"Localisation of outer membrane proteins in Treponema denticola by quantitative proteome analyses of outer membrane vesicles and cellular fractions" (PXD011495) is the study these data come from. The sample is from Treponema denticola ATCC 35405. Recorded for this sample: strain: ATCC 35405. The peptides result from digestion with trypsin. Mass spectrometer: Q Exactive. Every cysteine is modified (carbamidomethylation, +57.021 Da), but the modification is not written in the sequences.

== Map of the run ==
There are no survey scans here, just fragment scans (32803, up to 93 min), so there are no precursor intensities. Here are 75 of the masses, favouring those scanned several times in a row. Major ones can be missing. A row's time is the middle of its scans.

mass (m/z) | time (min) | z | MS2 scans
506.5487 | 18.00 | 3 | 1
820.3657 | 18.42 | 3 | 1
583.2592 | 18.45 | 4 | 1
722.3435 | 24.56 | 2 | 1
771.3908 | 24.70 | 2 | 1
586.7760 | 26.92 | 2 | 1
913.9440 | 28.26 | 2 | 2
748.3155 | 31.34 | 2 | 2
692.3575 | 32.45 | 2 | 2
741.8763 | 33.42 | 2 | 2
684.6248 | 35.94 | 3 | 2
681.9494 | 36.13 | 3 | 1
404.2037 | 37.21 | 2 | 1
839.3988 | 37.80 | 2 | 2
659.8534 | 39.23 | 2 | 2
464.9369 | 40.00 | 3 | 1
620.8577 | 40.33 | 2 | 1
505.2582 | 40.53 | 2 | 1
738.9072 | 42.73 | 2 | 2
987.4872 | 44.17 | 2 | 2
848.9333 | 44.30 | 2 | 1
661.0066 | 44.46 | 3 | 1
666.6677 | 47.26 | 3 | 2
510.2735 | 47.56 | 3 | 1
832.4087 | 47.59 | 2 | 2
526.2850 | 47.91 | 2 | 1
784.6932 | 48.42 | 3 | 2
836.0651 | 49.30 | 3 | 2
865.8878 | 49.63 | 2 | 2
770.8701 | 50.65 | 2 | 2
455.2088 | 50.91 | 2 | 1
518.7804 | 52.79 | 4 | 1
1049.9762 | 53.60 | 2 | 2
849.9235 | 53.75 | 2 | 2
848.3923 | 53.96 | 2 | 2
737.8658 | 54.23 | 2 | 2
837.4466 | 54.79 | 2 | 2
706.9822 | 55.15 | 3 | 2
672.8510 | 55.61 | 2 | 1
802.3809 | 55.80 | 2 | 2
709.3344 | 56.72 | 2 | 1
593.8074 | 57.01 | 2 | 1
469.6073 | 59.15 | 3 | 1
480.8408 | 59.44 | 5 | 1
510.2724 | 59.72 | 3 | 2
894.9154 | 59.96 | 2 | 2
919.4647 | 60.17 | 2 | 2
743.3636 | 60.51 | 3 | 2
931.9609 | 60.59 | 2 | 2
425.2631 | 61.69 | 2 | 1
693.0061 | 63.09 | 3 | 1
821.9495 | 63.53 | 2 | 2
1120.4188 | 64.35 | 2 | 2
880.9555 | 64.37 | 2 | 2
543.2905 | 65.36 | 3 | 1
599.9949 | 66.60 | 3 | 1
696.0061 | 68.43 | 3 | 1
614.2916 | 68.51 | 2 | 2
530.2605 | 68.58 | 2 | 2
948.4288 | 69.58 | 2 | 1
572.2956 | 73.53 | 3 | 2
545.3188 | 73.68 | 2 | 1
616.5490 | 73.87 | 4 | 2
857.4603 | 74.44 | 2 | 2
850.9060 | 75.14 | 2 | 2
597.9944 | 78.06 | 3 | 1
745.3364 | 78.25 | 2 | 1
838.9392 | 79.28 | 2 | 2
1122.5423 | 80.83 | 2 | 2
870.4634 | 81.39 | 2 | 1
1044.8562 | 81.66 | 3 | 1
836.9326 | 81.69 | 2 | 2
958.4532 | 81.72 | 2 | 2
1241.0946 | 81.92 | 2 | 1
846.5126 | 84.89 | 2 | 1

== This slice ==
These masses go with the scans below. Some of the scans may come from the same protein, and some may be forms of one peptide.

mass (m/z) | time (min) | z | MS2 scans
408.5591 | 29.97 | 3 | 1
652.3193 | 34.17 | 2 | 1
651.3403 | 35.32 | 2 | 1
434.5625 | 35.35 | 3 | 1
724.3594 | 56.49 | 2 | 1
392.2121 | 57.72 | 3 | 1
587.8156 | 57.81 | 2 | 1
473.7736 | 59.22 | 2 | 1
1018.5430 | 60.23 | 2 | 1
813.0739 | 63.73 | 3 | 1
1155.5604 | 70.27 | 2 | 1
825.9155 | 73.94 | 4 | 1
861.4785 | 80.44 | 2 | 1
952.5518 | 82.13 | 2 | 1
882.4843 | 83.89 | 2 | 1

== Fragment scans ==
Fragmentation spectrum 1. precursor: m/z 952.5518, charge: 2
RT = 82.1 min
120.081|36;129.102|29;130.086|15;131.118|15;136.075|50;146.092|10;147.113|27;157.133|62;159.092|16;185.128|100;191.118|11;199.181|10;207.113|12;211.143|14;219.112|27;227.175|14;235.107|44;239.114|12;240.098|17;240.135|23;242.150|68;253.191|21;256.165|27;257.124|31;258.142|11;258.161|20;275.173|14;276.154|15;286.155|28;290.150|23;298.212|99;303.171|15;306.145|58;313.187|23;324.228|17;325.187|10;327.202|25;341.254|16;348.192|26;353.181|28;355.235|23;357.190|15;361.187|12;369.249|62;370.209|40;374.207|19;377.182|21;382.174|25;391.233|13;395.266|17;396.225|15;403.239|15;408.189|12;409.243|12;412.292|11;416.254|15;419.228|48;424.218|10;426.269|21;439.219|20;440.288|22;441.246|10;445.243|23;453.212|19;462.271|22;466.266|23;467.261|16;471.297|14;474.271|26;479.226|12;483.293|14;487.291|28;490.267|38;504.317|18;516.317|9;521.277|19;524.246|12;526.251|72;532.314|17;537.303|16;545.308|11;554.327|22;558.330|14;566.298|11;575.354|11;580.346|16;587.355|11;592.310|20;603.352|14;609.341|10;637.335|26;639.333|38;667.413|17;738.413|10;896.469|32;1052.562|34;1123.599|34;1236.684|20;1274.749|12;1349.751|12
Labelled peaks: 147.113 y1, 276.154 y2, 439.219 y3, 526.251 y4, 639.333 y5, 896.469 y8, 1052.562 y10, 1123.599 y11, 1236.684 y12, 185.128 b2, 298.212 b3, 426.269 b4, 554.327 b5, 667.413 b6, 129.102 y1-H2O, 130.086 y1-NH3, 258.142 y2-H2O, 409.243 b4-NH3, 537.303 b5-NH3, 157.133 a2, 242.150 int LAG, 355.235 int ILQ, 370.209 int LQQ, 483.293 int ILQQ, 136.075 immonium Y
Leading candidate: AILQQLLAGVGTVISYEK isolated at M+1 [0.99]
Protein: Peptidase A2 domain-containing protein (TDE_2520, Q73JW7)

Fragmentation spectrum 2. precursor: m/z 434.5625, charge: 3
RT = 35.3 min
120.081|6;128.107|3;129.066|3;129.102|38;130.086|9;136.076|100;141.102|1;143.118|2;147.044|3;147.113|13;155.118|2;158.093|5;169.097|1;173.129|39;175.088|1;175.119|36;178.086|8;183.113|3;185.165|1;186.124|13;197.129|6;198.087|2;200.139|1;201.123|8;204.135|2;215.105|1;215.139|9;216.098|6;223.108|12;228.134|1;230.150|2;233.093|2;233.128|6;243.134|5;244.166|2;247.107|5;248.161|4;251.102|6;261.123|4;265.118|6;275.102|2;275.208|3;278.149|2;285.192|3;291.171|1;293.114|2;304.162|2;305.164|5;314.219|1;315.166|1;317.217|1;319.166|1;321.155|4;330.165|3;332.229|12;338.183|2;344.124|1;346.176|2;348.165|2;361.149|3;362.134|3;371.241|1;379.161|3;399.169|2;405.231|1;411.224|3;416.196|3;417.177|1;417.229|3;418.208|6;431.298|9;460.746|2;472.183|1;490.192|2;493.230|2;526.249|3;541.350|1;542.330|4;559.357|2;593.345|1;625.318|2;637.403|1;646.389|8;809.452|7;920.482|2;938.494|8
Labelled peaks: 147.113 y1, 275.208 y2, 332.229 y3, 431.298 y4, 559.357 y5, 646.389 y6, 809.452 y7, 405.231 y7(2+), 938.494 y8, 251.102 b2, 493.230 b4, 129.102 y1-H2O, 130.086 y1-NH3, 314.219 y3-H2O, 542.330 y5-NH3, 920.482 y8-H2O, 460.746 y8-H2O(2+), 233.093 b2-H2O, 346.176 b3-H2O, 223.108 a2, 285.192 int VGK, 315.166 int SQV, 330.165 int SIE, 361.149 int YSQ-H2O, 379.161 int YSQ, 136.076 immonium Y
Leading candidate: YSIEYSQVGKK [0.99]
Protein: Peptidase A2 domain-containing protein (TDE_2520, Q73JW7)

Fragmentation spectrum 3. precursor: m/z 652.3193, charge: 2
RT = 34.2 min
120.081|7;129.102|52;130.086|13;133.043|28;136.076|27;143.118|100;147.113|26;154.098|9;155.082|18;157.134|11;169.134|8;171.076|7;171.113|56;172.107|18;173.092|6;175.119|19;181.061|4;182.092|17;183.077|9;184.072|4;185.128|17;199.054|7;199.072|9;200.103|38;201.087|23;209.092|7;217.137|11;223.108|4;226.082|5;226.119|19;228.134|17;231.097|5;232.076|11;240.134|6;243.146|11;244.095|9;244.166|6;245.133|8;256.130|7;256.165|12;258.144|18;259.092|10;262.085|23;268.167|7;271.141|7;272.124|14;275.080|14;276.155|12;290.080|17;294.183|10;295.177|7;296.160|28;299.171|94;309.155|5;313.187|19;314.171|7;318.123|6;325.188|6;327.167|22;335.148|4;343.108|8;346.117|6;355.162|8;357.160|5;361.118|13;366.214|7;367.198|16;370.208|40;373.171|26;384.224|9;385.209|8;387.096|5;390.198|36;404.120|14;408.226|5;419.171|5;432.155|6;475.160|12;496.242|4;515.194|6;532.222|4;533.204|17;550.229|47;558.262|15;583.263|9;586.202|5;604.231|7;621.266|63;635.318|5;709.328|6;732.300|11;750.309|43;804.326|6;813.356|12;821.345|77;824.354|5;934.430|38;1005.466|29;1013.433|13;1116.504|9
Labelled peaks: 147.113 y1, 276.155 y2, 390.198 y3, 550.229 y4, 621.266 y5, 750.309 y6, 821.345 y7, 934.430 y8, 1005.466 y9, 171.113 b2, 299.171 b3, 370.208 b4, 129.102 y1-H2O, 130.086 y1-NH3, 258.144 y2-H2O, 373.171 y3-NH3, 532.222 y4-H2O, 533.204 y4-NH3, 732.300 y6-H2O, 804.326 y7-NH3, 1116.504 y10-NH3, 558.262 y10-H2O(2+), 143.118 a2, 157.134 int AL-CO, 172.107 int QA-CO, 173.092 int AE-CO, 183.077 int AE-H2O, 185.128 int AL, 200.103 int QA, 201.087 int AE, 226.082 int NE-H2O, 228.134 int VQ, 232.076 int AC, 244.095 int NE, 256.165 int ALA, 272.124 int AEA, 275.080 int CN, 296.160 int LAE-H2O, 313.187 int QAL, 314.171 int LAE, 346.117 int ACN, 384.224 int QALA, 385.209 int ALAE, 432.155 int AEAC, 475.160 int EACN, 133.043 immonium C(cam)
Leading candidate: AVQALAEACNEK [0.99]
Protein: Peptidase A2 domain-containing protein (TDE_2520, Q73JW7)
Another precursor seems to contribute: CEAETEFTCR, charge 2, m/z 651.76; its peaks: 175.119 y1, 290.080 b2, 335.148 y2, 361.118 b3, 583.263 y4, 813.356 y6, 1013.433 y8

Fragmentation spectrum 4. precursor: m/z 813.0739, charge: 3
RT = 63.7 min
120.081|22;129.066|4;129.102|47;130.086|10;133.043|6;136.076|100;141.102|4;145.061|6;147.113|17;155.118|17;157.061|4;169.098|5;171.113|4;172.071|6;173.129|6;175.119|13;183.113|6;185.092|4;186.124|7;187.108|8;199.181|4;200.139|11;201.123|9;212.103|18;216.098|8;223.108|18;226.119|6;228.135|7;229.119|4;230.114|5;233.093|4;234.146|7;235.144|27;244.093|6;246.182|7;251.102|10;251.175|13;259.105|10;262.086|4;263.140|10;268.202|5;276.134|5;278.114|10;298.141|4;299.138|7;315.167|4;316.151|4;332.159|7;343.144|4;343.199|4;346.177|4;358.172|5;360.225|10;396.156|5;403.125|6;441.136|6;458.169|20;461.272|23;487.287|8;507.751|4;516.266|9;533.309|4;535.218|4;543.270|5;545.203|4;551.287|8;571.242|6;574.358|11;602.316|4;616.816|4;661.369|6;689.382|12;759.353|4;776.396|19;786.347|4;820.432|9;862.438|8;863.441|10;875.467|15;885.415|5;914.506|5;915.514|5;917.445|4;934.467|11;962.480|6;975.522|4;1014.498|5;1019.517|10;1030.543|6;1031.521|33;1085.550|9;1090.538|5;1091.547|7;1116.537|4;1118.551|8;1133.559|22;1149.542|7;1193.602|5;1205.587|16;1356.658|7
Labelled peaks: 147.113 y1, 246.182 y2, 360.225 y3, 461.272 y4, 574.358 y5, 689.382 y6, 820.432 y7, 934.467 y8, 1031.521 y9, 516.266 y9(2+), 1118.551 y10, 1205.587 y11, 533.309 b5, 661.369 b6, 776.396 b7, 875.467 b8, 1019.517 b10, 1133.559 b11, 616.816 b12(2+), 129.102 y1-H2O, 130.086 y1-NH3, 343.199 y3-NH3, 917.445 y8-NH3, 1014.498 y9-NH3, 507.751 y9-NH3(2+), 141.102 b3-H2O(2+), 1116.537 b11-NH3, 259.105 int SGN, 299.138 int SPN, 315.167 int TNV, 343.144 int PNM, 358.172 int VSGN, 458.169 int PNMD, 120.081 immonium F
Leading candidate: KLGSFQDVSGNVSSPNMDITNVK [0.99]
Protein: Peptidase A2 domain-containing protein (TDE_2520, Q73JW7)

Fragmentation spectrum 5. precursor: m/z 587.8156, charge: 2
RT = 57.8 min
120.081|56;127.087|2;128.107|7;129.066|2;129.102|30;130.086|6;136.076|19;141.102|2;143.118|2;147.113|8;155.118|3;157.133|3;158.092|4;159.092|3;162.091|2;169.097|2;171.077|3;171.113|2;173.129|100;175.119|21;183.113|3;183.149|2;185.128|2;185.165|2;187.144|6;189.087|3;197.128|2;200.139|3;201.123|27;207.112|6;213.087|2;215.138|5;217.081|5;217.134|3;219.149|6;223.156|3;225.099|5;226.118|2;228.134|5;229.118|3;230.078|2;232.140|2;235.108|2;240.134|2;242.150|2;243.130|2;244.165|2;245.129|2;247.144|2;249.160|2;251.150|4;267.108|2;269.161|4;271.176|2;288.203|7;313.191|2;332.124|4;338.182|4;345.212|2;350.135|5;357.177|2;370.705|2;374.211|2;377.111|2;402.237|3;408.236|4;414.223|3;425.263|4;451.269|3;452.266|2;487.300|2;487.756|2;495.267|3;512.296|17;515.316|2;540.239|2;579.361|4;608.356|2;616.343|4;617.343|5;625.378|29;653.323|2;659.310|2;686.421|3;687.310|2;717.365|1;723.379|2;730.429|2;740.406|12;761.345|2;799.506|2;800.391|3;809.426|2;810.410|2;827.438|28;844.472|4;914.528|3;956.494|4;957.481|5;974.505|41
Labelled peaks: 175.119 y1, 288.203 y2, 425.263 y3, 512.296 y4, 625.378 y5, 313.191 y5(2+), 740.406 y6, 370.705 y6(2+), 827.438 y7, 414.223 y7(2+), 974.505 y8, 487.756 y8(2+), 201.123 b2, 158.092 y1-NH3, 271.176 y2-NH3, 408.236 y3-NH3, 495.267 y4-NH3, 608.356 y5-NH3, 723.379 y6-NH3, 809.426 y7-H2O, 810.410 y7-NH3, 956.494 y8-H2O, 957.481 y8-NH3, 183.113 b2-H2O, 173.129 a2, 207.112 int FS-CO, 219.149 int VF-CO, 223.156 int HL-CO, 225.099 int SH, 229.118 int DI, 235.108 int FS, 247.144 int VF, 251.150 int HL, 332.124 int FSD-H2O, 338.182 int ISH, 350.135 int FSD, 451.269 int ISHL, 120.081 immonium F
Leading candidate: TVFSDISHLR [0.99]
Protein: Peptidase A2 domain-containing protein (TDE_2520, Q73JW7)

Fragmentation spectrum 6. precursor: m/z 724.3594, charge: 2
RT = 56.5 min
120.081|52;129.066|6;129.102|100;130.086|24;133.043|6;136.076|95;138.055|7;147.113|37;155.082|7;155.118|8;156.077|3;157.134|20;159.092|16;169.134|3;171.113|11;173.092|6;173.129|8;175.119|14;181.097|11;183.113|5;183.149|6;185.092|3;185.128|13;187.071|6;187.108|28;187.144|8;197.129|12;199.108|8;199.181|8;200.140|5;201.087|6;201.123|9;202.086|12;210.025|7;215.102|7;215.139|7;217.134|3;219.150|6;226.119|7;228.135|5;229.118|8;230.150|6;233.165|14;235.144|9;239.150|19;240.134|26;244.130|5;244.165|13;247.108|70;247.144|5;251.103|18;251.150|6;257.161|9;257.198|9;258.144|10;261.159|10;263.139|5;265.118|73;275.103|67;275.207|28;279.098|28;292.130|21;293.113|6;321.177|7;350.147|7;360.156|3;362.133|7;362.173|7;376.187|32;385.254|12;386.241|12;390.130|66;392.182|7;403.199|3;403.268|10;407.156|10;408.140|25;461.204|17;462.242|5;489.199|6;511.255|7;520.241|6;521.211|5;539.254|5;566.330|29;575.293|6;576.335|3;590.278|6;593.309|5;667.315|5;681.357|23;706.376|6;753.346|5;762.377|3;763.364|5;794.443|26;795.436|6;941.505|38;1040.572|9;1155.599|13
Labelled peaks: 147.113 y1, 275.207 y2, 403.268 y3, 566.330 y4, 681.357 y5, 794.443 y6, 941.505 y7, 1040.572 y8, 1155.599 y9, 293.113 b2, 408.140 b3, 129.102 y1-H2O, 130.086 y1-NH3, 257.198 y2-H2O, 385.254 y3-H2O, 386.241 y3-NH3, 275.103 b2-H2O, 390.130 b3-H2O, 489.199 b4-H2O, 265.118 a2, 187.108 int DV-CO, 201.123 int LD-CO, 215.102 int DV, 219.150 int VF-CO, 229.118 int LD, 233.165 int FL-CO, 247.144 int VF, 251.103 int YD-CO, 257.161 int QK, 261.159 int FL, 279.098 int YD, 292.130 int YQ, 362.173 int DVF, 376.187 int FLD, 392.182 int LDY, 407.156 int DYQ, 520.241 int LDYQ, 539.254 int FLDY, 120.081 immonium F, 136.076 immonium Y
Leading candidate: EYDVFLDYQKK [0.99]
Protein: Peptidase A2 domain-containing protein (TDE_2520, Q73JW7)

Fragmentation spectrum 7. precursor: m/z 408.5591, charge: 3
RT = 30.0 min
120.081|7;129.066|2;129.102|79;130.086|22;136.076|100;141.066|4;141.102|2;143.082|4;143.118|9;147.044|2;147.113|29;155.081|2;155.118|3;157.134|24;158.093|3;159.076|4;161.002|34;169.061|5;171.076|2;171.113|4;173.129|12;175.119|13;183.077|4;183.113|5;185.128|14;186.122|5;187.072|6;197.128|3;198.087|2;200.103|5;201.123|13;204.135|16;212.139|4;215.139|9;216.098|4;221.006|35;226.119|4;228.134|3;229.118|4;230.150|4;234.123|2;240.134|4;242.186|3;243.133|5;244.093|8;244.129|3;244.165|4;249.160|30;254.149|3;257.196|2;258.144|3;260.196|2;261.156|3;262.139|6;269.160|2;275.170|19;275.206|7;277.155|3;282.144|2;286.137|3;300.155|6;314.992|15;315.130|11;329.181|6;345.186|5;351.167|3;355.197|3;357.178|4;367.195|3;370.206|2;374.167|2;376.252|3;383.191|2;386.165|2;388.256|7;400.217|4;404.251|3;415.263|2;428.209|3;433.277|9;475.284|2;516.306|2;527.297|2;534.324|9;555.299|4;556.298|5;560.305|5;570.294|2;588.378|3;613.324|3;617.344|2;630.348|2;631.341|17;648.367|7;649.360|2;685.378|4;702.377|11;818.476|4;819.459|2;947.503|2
Labelled peaks: 147.113 y1, 275.206 y2, 376.252 y3, 433.277 y4, 534.324 y5, 648.367 y6, 818.476 y8, 277.155 b2, 129.102 y1-H2O, 130.086 y1-NH3, 257.196 y2-H2O, 415.263 y4-H2O, 631.341 y6-NH3, 249.160 a2, 282.144 int IEG-H2O, 300.155 int IEG, 329.181 int LNT, 374.167 int NTGT, 136.076 immonium Y
Leading candidate: YIEGLNTGTKK [0.99]
Protein: a variant or close relative of Peptidase A2 domain-containing protein (TDE_2520, Q73JW7)
Another precursor seems to contribute: IAAGDIAGK, charge 2, m/z 408.23; its peaks: 185.128 b2, 204.135 y2, 275.170 y3, 388.256 y4, 560.305 y6, 702.377 y8

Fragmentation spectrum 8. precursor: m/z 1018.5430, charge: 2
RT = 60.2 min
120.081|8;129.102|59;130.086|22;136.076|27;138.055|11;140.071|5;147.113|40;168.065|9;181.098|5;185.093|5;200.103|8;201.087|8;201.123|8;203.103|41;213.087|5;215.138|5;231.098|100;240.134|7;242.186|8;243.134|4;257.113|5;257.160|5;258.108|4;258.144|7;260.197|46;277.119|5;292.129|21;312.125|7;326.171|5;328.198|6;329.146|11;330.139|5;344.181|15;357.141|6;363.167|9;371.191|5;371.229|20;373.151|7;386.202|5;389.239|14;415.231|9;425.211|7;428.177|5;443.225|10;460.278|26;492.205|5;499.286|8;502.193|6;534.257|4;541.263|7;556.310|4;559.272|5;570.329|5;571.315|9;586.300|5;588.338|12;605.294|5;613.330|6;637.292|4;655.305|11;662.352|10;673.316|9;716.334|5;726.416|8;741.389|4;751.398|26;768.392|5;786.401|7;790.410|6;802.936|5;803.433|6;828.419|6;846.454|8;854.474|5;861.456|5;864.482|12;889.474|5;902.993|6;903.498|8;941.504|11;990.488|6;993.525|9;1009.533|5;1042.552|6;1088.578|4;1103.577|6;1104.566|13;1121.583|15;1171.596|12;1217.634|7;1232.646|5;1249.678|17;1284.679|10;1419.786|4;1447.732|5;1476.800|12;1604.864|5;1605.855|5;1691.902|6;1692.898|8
Labelled peaks: 147.113 y1, 260.197 y2, 389.239 y3, 460.278 y4, 588.338 y5, 751.398 y6, 864.482 y7, 993.525 y8, 1121.583 y9, 1249.678 y10, 1419.786 y12, 1476.800 y13, 1604.864 y15, 802.936 y15(2+), 1691.902 y16, 846.454 y16(2+), 902.993 y17(2+), 231.098 b2, 344.181 b3, 559.272 b6, 673.316 b8, 786.401 b9, 1042.552 b11, 1171.596 b12, 586.300 b12(2+), 1284.679 b13, 1447.732 b14, 129.102 y1-H2O, 130.086 y1-NH3, 242.186 y2-H2O, 371.229 y3-H2O, 570.329 y5-H2O, 1103.577 y9-H2O, 1104.566 y9-NH3, 1232.646 y10-NH3, 213.087 b2-H2O, 326.171 b3-H2O, 541.263 b6-H2O, 655.305 b8-H2O, 768.392 b9-H2O, 203.103 a2, 1009.533 precursor-NH3(2+), 200.103 int QA, 201.087 int AE, 201.123 int LS, 215.138 int EL-CO, 240.134 int LSG-H2O, 243.134 int EL, 257.160 int KQ, 258.108 int QE, 258.144 int LSG, 292.129 int YQ, 329.146 int QAE, 363.167 int YQA, 371.191 int QEI, 386.202 int KQE, 492.205 int YQAE, 499.286 int IKQE, 534.257 int QEIY, 136.076 immonium Y, 803.433 y15(2+)+i, 903.498 y17(2+)+i, 1605.855 y15+i, 1692.898 y16+i
Leading candidate: TELSGAGGIKQEIYQAELK isolated at M+1 [0.99]
Protein: Peptidase A2 domain-containing protein (TDE_2520, Q73JW7)

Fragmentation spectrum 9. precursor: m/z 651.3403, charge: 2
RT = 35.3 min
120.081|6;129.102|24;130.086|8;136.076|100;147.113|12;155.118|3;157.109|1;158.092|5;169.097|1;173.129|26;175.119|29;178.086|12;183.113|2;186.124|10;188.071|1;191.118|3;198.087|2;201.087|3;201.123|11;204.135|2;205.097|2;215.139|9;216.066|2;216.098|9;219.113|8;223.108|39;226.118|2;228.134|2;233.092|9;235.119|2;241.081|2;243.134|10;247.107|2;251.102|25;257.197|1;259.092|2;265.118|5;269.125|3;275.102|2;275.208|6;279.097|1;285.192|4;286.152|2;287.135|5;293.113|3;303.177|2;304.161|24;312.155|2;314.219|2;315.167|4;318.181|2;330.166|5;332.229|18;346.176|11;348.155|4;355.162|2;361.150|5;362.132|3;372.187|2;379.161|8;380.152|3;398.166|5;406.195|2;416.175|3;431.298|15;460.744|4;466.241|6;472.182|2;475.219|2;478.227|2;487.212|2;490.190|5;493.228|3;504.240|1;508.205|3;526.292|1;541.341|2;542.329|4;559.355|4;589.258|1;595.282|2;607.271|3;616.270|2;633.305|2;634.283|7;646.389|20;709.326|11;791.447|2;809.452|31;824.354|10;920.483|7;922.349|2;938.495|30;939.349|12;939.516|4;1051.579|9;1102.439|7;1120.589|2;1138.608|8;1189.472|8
Same neutral mass as scan 2, at another charge and at about the same time. Recurring here: that scan's y1, y2, y3, y4, y5, y6, y7 and y8.
Labelled peaks: 147.113 y1, 275.208 y2, 332.229 y3, 431.298 y4, 559.355 y5, 646.389 y6, 809.452 y7, 938.495 y8, 1051.579 y9, 526.292 y9(2+), 1138.608 y10, 251.102 b2, 493.228 b4, 129.102 y1-H2O, 130.086 y1-NH3, 257.197 y2-H2O, 314.219 y3-H2O, 542.329 y5-NH3, 791.447 y7-H2O, 920.483 y8-H2O, 460.744 y8-H2O(2+), 233.092 b2-H2O, 346.176 b3-H2O, 475.219 b4-H2O, 223.108 a2, 173.129 int SI-CO, 183.113 int SI-H2O, 186.124 int GK, 198.087 int SQ-H2O, 201.123 int SI, 215.139 int IE-CO, 216.098 int SQ, 228.134 int QV, 243.134 int IE, 265.118 int EY-CO, 275.102 int EY-H2O, 285.192 int VGK, 293.113 int EY, 312.155 int SIE-H2O, 315.167 int SQV, 330.166 int SIE, 361.150 int YSQ-H2O, 372.187 int SQVG, 379.161 int YSQ, 406.195 int IEY, 478.227 int YSQV, 508.205 int EYSQ, 136.076 immonium Y
Leading candidate: YSIEYSQVGKK [0.99]
Protein: Peptidase A2 domain-containing protein (TDE_2520, Q73JW7)

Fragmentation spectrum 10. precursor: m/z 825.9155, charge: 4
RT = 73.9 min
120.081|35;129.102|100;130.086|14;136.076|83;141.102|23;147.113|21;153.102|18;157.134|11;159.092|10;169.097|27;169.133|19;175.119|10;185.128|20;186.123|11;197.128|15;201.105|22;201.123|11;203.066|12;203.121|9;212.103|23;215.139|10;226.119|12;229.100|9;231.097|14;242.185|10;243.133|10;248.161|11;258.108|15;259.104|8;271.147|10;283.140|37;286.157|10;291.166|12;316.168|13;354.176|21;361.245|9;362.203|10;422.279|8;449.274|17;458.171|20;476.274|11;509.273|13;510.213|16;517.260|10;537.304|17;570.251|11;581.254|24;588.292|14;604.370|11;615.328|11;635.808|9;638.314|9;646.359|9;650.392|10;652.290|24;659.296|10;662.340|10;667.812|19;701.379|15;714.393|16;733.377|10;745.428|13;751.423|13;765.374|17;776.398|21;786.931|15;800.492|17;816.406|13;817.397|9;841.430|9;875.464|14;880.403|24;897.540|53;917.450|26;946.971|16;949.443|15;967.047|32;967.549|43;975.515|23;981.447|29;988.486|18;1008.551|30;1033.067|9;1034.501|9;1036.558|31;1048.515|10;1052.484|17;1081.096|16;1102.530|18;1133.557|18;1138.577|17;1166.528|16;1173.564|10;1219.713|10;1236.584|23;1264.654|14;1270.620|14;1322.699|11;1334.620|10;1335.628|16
Labelled peaks: 147.113 y1, 291.166 y3, 362.203 y4, 509.273 y5, 638.314 y6, 1008.551 y9, 1322.699 y12, 841.430 y15(2+), 946.971 y17(2+), 242.185 b2, 776.398 b7, 875.464 b8, 1133.557 b11, 129.102 y1-H2O, 130.086 y1-NH3, 733.377 y7-H2O, 141.102 b3-H2O(2+), 120.081 immonium F
Leading candidate: KLGSFQDVSGNVSSPNMDITNVKELEFAGSK isolated at M+2 [0.90]
Protein: Peptidase A2 domain-containing protein (TDE_2520, Q73JW7)

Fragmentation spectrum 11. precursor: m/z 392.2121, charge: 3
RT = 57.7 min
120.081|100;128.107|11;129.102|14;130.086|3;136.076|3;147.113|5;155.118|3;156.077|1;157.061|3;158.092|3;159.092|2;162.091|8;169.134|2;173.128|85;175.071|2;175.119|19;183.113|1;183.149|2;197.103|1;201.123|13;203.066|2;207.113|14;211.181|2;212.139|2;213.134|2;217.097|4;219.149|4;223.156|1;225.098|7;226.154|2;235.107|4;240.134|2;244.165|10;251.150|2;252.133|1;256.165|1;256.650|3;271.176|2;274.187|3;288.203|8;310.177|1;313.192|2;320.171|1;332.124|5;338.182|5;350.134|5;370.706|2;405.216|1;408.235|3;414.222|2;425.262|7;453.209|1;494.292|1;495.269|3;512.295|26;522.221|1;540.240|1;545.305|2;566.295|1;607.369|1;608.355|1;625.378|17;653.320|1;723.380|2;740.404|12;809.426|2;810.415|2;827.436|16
The same neutral mass as scan 5, in a different charge state and at about the same time. Recurring here: scan 5's y3, y4, y5, y5(2+), y6, y6(2+), y7 and y7(2+).
Labelled peaks: 175.119 y1, 288.203 y2, 425.262 y3, 213.134 y3(2+), 512.295 y4, 256.650 y4(2+), 625.378 y5, 313.192 y5(2+), 740.404 y6, 370.706 y6(2+), 827.436 y7, 414.222 y7(2+), 201.123 b2, 158.092 y1-NH3, 271.176 y2-NH3, 408.235 y3-NH3, 495.269 y4-NH3, 607.369 y5-H2O, 608.355 y5-NH3, 723.380 y6-NH3, 809.426 y7-H2O, 810.415 y7-NH3, 405.216 y7-H2O(2+), 183.113 b2-H2O, 173.128 a2, 175.071 int SD-CO, 197.103 int SH-CO, 203.066 int SD, 207.113 int FS-CO, 217.097 int FS-H2O, 223.156 int HL-CO, 225.098 int SH, 235.107 int FS, 251.150 int HL, 320.171 int ISH-H2O, 332.124 int FSD-H2O, 338.182 int ISH, 350.134 int FSD, 453.209 int DISH, 120.081 immonium F
Leading candidate: TVFSDISHLR [0.99]
Protein: Peptidase A2 domain-containing protein (TDE_2520, Q73JW7)

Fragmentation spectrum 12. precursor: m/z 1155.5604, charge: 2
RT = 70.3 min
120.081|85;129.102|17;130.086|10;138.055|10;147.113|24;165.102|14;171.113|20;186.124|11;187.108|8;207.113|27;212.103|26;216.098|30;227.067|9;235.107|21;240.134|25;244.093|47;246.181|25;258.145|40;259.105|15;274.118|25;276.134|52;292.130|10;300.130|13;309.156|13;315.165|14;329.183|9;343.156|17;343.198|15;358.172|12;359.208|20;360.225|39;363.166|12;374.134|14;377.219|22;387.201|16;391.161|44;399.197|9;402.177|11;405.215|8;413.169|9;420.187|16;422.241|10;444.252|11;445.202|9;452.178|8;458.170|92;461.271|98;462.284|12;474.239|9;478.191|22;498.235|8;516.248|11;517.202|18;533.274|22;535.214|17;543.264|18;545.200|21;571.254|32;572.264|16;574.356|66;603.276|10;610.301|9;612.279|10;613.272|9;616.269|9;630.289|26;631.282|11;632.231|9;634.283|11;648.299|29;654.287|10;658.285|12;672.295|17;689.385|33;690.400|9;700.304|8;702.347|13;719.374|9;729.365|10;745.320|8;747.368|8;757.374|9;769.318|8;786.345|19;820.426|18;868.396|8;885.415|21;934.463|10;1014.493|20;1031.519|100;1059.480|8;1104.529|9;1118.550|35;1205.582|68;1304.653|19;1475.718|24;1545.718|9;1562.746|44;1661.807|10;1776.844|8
Labelled peaks: 147.113 y1, 246.181 y2, 360.225 y3, 461.271 y4, 574.356 y5, 689.385 y6, 820.426 y7, 934.463 y8, 1031.519 y9, 1118.550 y10, 1205.582 y11, 1304.653 y12, 1475.718 y14, 1562.746 y15, 1661.807 y16, 1776.844 y17, 171.113 b2, 258.145 b3, 405.215 b4, 533.274 b5, 648.299 b6, 747.368 b7, 1104.529 b11, 129.102 y1-H2O, 130.086 y1-NH3, 343.198 y3-NH3, 1014.493 y9-NH3, 1545.718 y15-NH3, 240.134 b3-H2O, 387.201 b4-H2O, 516.248 b5-NH3, 630.289 b6-H2O, 377.219 a4, 719.374 a7, 187.108 int VS, 207.113 int SF-CO, 212.103 int PN, 216.098 int TN, 235.107 int SF, 244.093 int QD, 259.105 int SGN, 274.118 int GSF-H2O, 276.134 int FQ, 292.130 int GSF, 315.165 int TNV, 329.183 int ITN, 358.172 int VSGN, 363.166 int SFQ, 391.161 int FQD, 420.187 int GSFQ, 458.170 int PNMD, 478.191 int SFQD, 571.254 int PNMDI, 120.081 immonium F
Leading candidate: LGSFQDVSGNVSSPNMDITNVK isolated at M+1 [0.99]
Protein: Peptidase A2 domain-containing protein (TDE_2520, Q73JW7)

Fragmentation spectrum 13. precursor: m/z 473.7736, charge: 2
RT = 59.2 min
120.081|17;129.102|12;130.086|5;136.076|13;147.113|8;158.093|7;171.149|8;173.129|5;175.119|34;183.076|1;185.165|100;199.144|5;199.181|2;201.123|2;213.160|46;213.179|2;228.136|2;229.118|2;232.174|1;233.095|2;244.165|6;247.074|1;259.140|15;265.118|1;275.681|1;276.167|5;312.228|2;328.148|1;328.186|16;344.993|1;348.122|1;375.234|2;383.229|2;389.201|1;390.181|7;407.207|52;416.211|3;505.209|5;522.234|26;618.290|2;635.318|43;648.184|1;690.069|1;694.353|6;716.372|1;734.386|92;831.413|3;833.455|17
Labelled peaks: 175.119 y1, 276.167 y2, 407.207 y3, 522.234 y4, 635.318 y5, 734.386 y6, 833.455 y7, 213.160 b2, 312.228 b3, 158.093 y1-NH3, 259.140 y2-NH3, 390.181 y3-NH3, 505.209 y4-NH3, 618.290 y5-NH3, 716.372 y6-H2O, 185.165 a2, 171.149 int VV-CO, 199.144 int VV, 201.123 int LD-CO, 229.118 int LD, 233.095 int MT, 247.074 int DM, 328.186 int VLD, 348.122 int DMT
Leading candidate: IVVLDMTR [0.99]
Protein: Peptidase A2 domain-containing protein (TDE_2520, Q73JW7)

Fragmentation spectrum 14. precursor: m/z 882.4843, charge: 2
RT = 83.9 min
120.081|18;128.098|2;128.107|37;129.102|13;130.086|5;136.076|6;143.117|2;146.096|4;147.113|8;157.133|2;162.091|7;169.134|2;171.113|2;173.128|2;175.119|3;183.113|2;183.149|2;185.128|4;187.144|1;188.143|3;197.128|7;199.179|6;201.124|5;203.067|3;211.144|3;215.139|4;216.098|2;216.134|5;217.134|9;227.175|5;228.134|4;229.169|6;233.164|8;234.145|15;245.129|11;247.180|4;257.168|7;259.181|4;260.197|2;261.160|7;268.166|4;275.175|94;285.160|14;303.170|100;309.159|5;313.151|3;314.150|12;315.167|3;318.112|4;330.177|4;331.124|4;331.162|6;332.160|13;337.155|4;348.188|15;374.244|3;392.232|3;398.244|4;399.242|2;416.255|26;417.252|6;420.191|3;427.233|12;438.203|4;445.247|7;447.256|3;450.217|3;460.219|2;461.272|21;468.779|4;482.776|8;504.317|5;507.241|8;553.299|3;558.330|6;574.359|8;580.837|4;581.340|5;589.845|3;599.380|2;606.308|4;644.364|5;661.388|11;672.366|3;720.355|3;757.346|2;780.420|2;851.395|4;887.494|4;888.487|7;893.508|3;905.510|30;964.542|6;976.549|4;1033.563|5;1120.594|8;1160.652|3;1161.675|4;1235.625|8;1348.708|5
Labelled peaks: 147.113 y1, 234.145 y2, 348.188 y3, 461.272 y4, 574.359 y5, 661.388 y6, 905.510 y8, 976.549 y9, 1033.563 y10, 1120.594 y11, 1235.625 y12, 1348.708 y13, 303.170 b2, 416.255 b3, 644.364 b5, 129.102 y1-H2O, 130.086 y1-NH3, 216.134 y2-H2O, 330.177 y3-H2O, 331.162 y3-NH3, 887.494 y8-H2O, 888.487 y8-NH3, 285.160 b2-H2O, 398.244 b3-H2O, 128.107 a1, 275.175 a2, 173.128 int SI-CO, 183.113 int SI-H2O, 199.179 int LL-CO, 201.124 int SI, 203.067 int DS, 216.098 int SGA, 217.134 int PF-CO, 227.175 int LL, 228.134 int LN, 233.164 int FL-CO, 245.129 int PF, 261.160 int FL, 313.151 int SGAP, 314.150 int PFS-H2O, 315.167 int LNS, 331.124 int DSGA, 332.160 int PFS, 374.244 int FLL, 445.247 int PFSI, 558.330 int PFSIL, 672.366 int PFSILN, 120.081 immonium F
Leading candidate: (ac)-LFLLDSGAPFSILNSK [0.85]
Protein: Peptidase A2 domain-containing protein (TDE_2520, Q73JW7)

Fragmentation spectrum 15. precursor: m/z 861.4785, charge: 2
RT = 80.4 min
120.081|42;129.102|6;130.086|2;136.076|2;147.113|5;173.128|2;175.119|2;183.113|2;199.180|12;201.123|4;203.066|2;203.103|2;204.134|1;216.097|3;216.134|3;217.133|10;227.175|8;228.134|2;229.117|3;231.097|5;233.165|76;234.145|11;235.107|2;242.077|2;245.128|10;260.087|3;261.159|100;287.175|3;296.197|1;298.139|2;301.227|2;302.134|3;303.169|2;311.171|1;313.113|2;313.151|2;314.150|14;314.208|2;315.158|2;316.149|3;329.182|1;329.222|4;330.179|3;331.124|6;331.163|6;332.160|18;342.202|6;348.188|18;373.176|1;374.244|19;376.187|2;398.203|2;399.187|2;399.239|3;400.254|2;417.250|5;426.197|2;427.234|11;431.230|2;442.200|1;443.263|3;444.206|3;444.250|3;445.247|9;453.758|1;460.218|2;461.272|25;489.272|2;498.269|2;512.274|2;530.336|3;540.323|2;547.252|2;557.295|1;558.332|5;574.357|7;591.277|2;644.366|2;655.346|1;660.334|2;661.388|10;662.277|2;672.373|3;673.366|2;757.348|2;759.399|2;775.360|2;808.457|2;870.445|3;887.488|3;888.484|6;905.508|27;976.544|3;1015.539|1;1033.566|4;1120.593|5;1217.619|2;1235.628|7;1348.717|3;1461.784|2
Compared with scan 14, this peptide measures about 42.01 Da lighter. The peaks in common include scan 14's y5, y6, y8, y9, y10, y11, y12 and y13. Moved by the same mass: that scan's b2 to 261.159, b3 to 374.244.
Labelled peaks: 147.113 y1, 234.145 y2, 348.188 y3, 461.272 y4, 574.357 y5, 661.388 y6, 808.457 y7, 905.508 y8, 976.544 y9, 1033.566 y10, 1120.593 y11, 1235.628 y12, 1348.717 y13, 1461.784 y14, 261.159 b2, 374.244 b3, 129.102 y1-H2O, 130.086 y1-NH3, 216.134 y2-H2O, 330.179 y3-H2O, 331.163 y3-NH3, 443.263 y4-H2O, 444.250 y4-NH3, 644.366 y6-NH3, 888.484 y8-NH3, 1217.619 y12-H2O, 233.165 a2, 173.128 int SI-CO, 183.113 int SI-H2O, 199.180 int LL-CO, 201.123 int SI, 203.066 int DS, 216.097 int SGA, 217.133 int PF-CO, 227.175 int LL, 228.134 int LN, 229.117 int LD, 235.107 int FS, 242.077 int DSG-H2O, 245.128 int PF, 260.087 int DSG, 296.197 int SIL-H2O, 298.139 int LDS-H2O, 313.151 int SGAP, 314.150 int PFS-H2O, 314.208 int SIL, 316.149 int LDS, 331.124 int DSGA, 332.160 int PFS, 342.202 int LLD, 445.247 int PFSI, 489.272 int FLLD, 558.332 int PFSIL, 672.373 int PFSILN, 120.081 immonium F
Leading candidate: LFLLDSGAPFSILNSK [0.99]
Protein: Peptidase A2 domain-containing protein (TDE_2520, Q73JW7)

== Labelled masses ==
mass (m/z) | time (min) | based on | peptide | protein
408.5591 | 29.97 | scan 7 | YIEGLNTGTKK | a variant or close relative of Peptidase A2 domain-containing protein (Q73JW7)
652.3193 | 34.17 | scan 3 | AVQALAEACNEK | Peptidase A2 domain-containing protein (Q73JW7)
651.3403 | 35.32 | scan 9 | YSIEYSQVGKK | Peptidase A2 domain-containing protein (Q73JW7)
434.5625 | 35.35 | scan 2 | YSIEYSQVGKK | Peptidase A2 domain-containing protein (Q73JW7)
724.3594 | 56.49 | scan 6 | EYDVFLDYQKK | Peptidase A2 domain-containing protein (Q73JW7)
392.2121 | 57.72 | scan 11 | TVFSDISHLR | Peptidase A2 domain-containing protein (Q73JW7)
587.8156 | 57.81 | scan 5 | TVFSDISHLR | Peptidase A2 domain-containing protein (Q73JW7)
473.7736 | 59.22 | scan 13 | IVVLDMTR | Peptidase A2 domain-containing protein (Q73JW7)
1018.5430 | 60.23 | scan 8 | TELSGAGGIKQEIYQAELK isolated at M+1 | Peptidase A2 domain-containing protein (Q73JW7)
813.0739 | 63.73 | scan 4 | KLGSFQDVSGNVSSPNMDITNVK | Peptidase A2 domain-containing protein (Q73JW7)
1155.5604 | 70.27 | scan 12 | LGSFQDVSGNVSSPNMDITNVK isolated at M+1 | Peptidase A2 domain-containing protein (Q73JW7)
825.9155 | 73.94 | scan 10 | KLGSFQDVSGNVSSPNMDITNVKELEFAGSK isolated at M+2 | Peptidase A2 domain-containing protein (Q73JW7)
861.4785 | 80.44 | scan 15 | LFLLDSGAPFSILNSK | Peptidase A2 domain-containing protein (Q73JW7)
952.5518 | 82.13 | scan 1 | AILQQLLAGVGTVISYEK isolated at M+1 | Peptidase A2 domain-containing protein (Q73JW7)
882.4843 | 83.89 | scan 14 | (ac)-LFLLDSGAPFSILNSK | Peptidase A2 domain-containing protein (Q73JW7)

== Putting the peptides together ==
- Scans 1, 2, 3, 4, 5, 6, 7, 8, 9, 10, 11, 12, 13, 14 and 15: 12 peptides of Peptidase A2 domain-containing protein (TDE_2520, Q73JW7) or of its close relatives.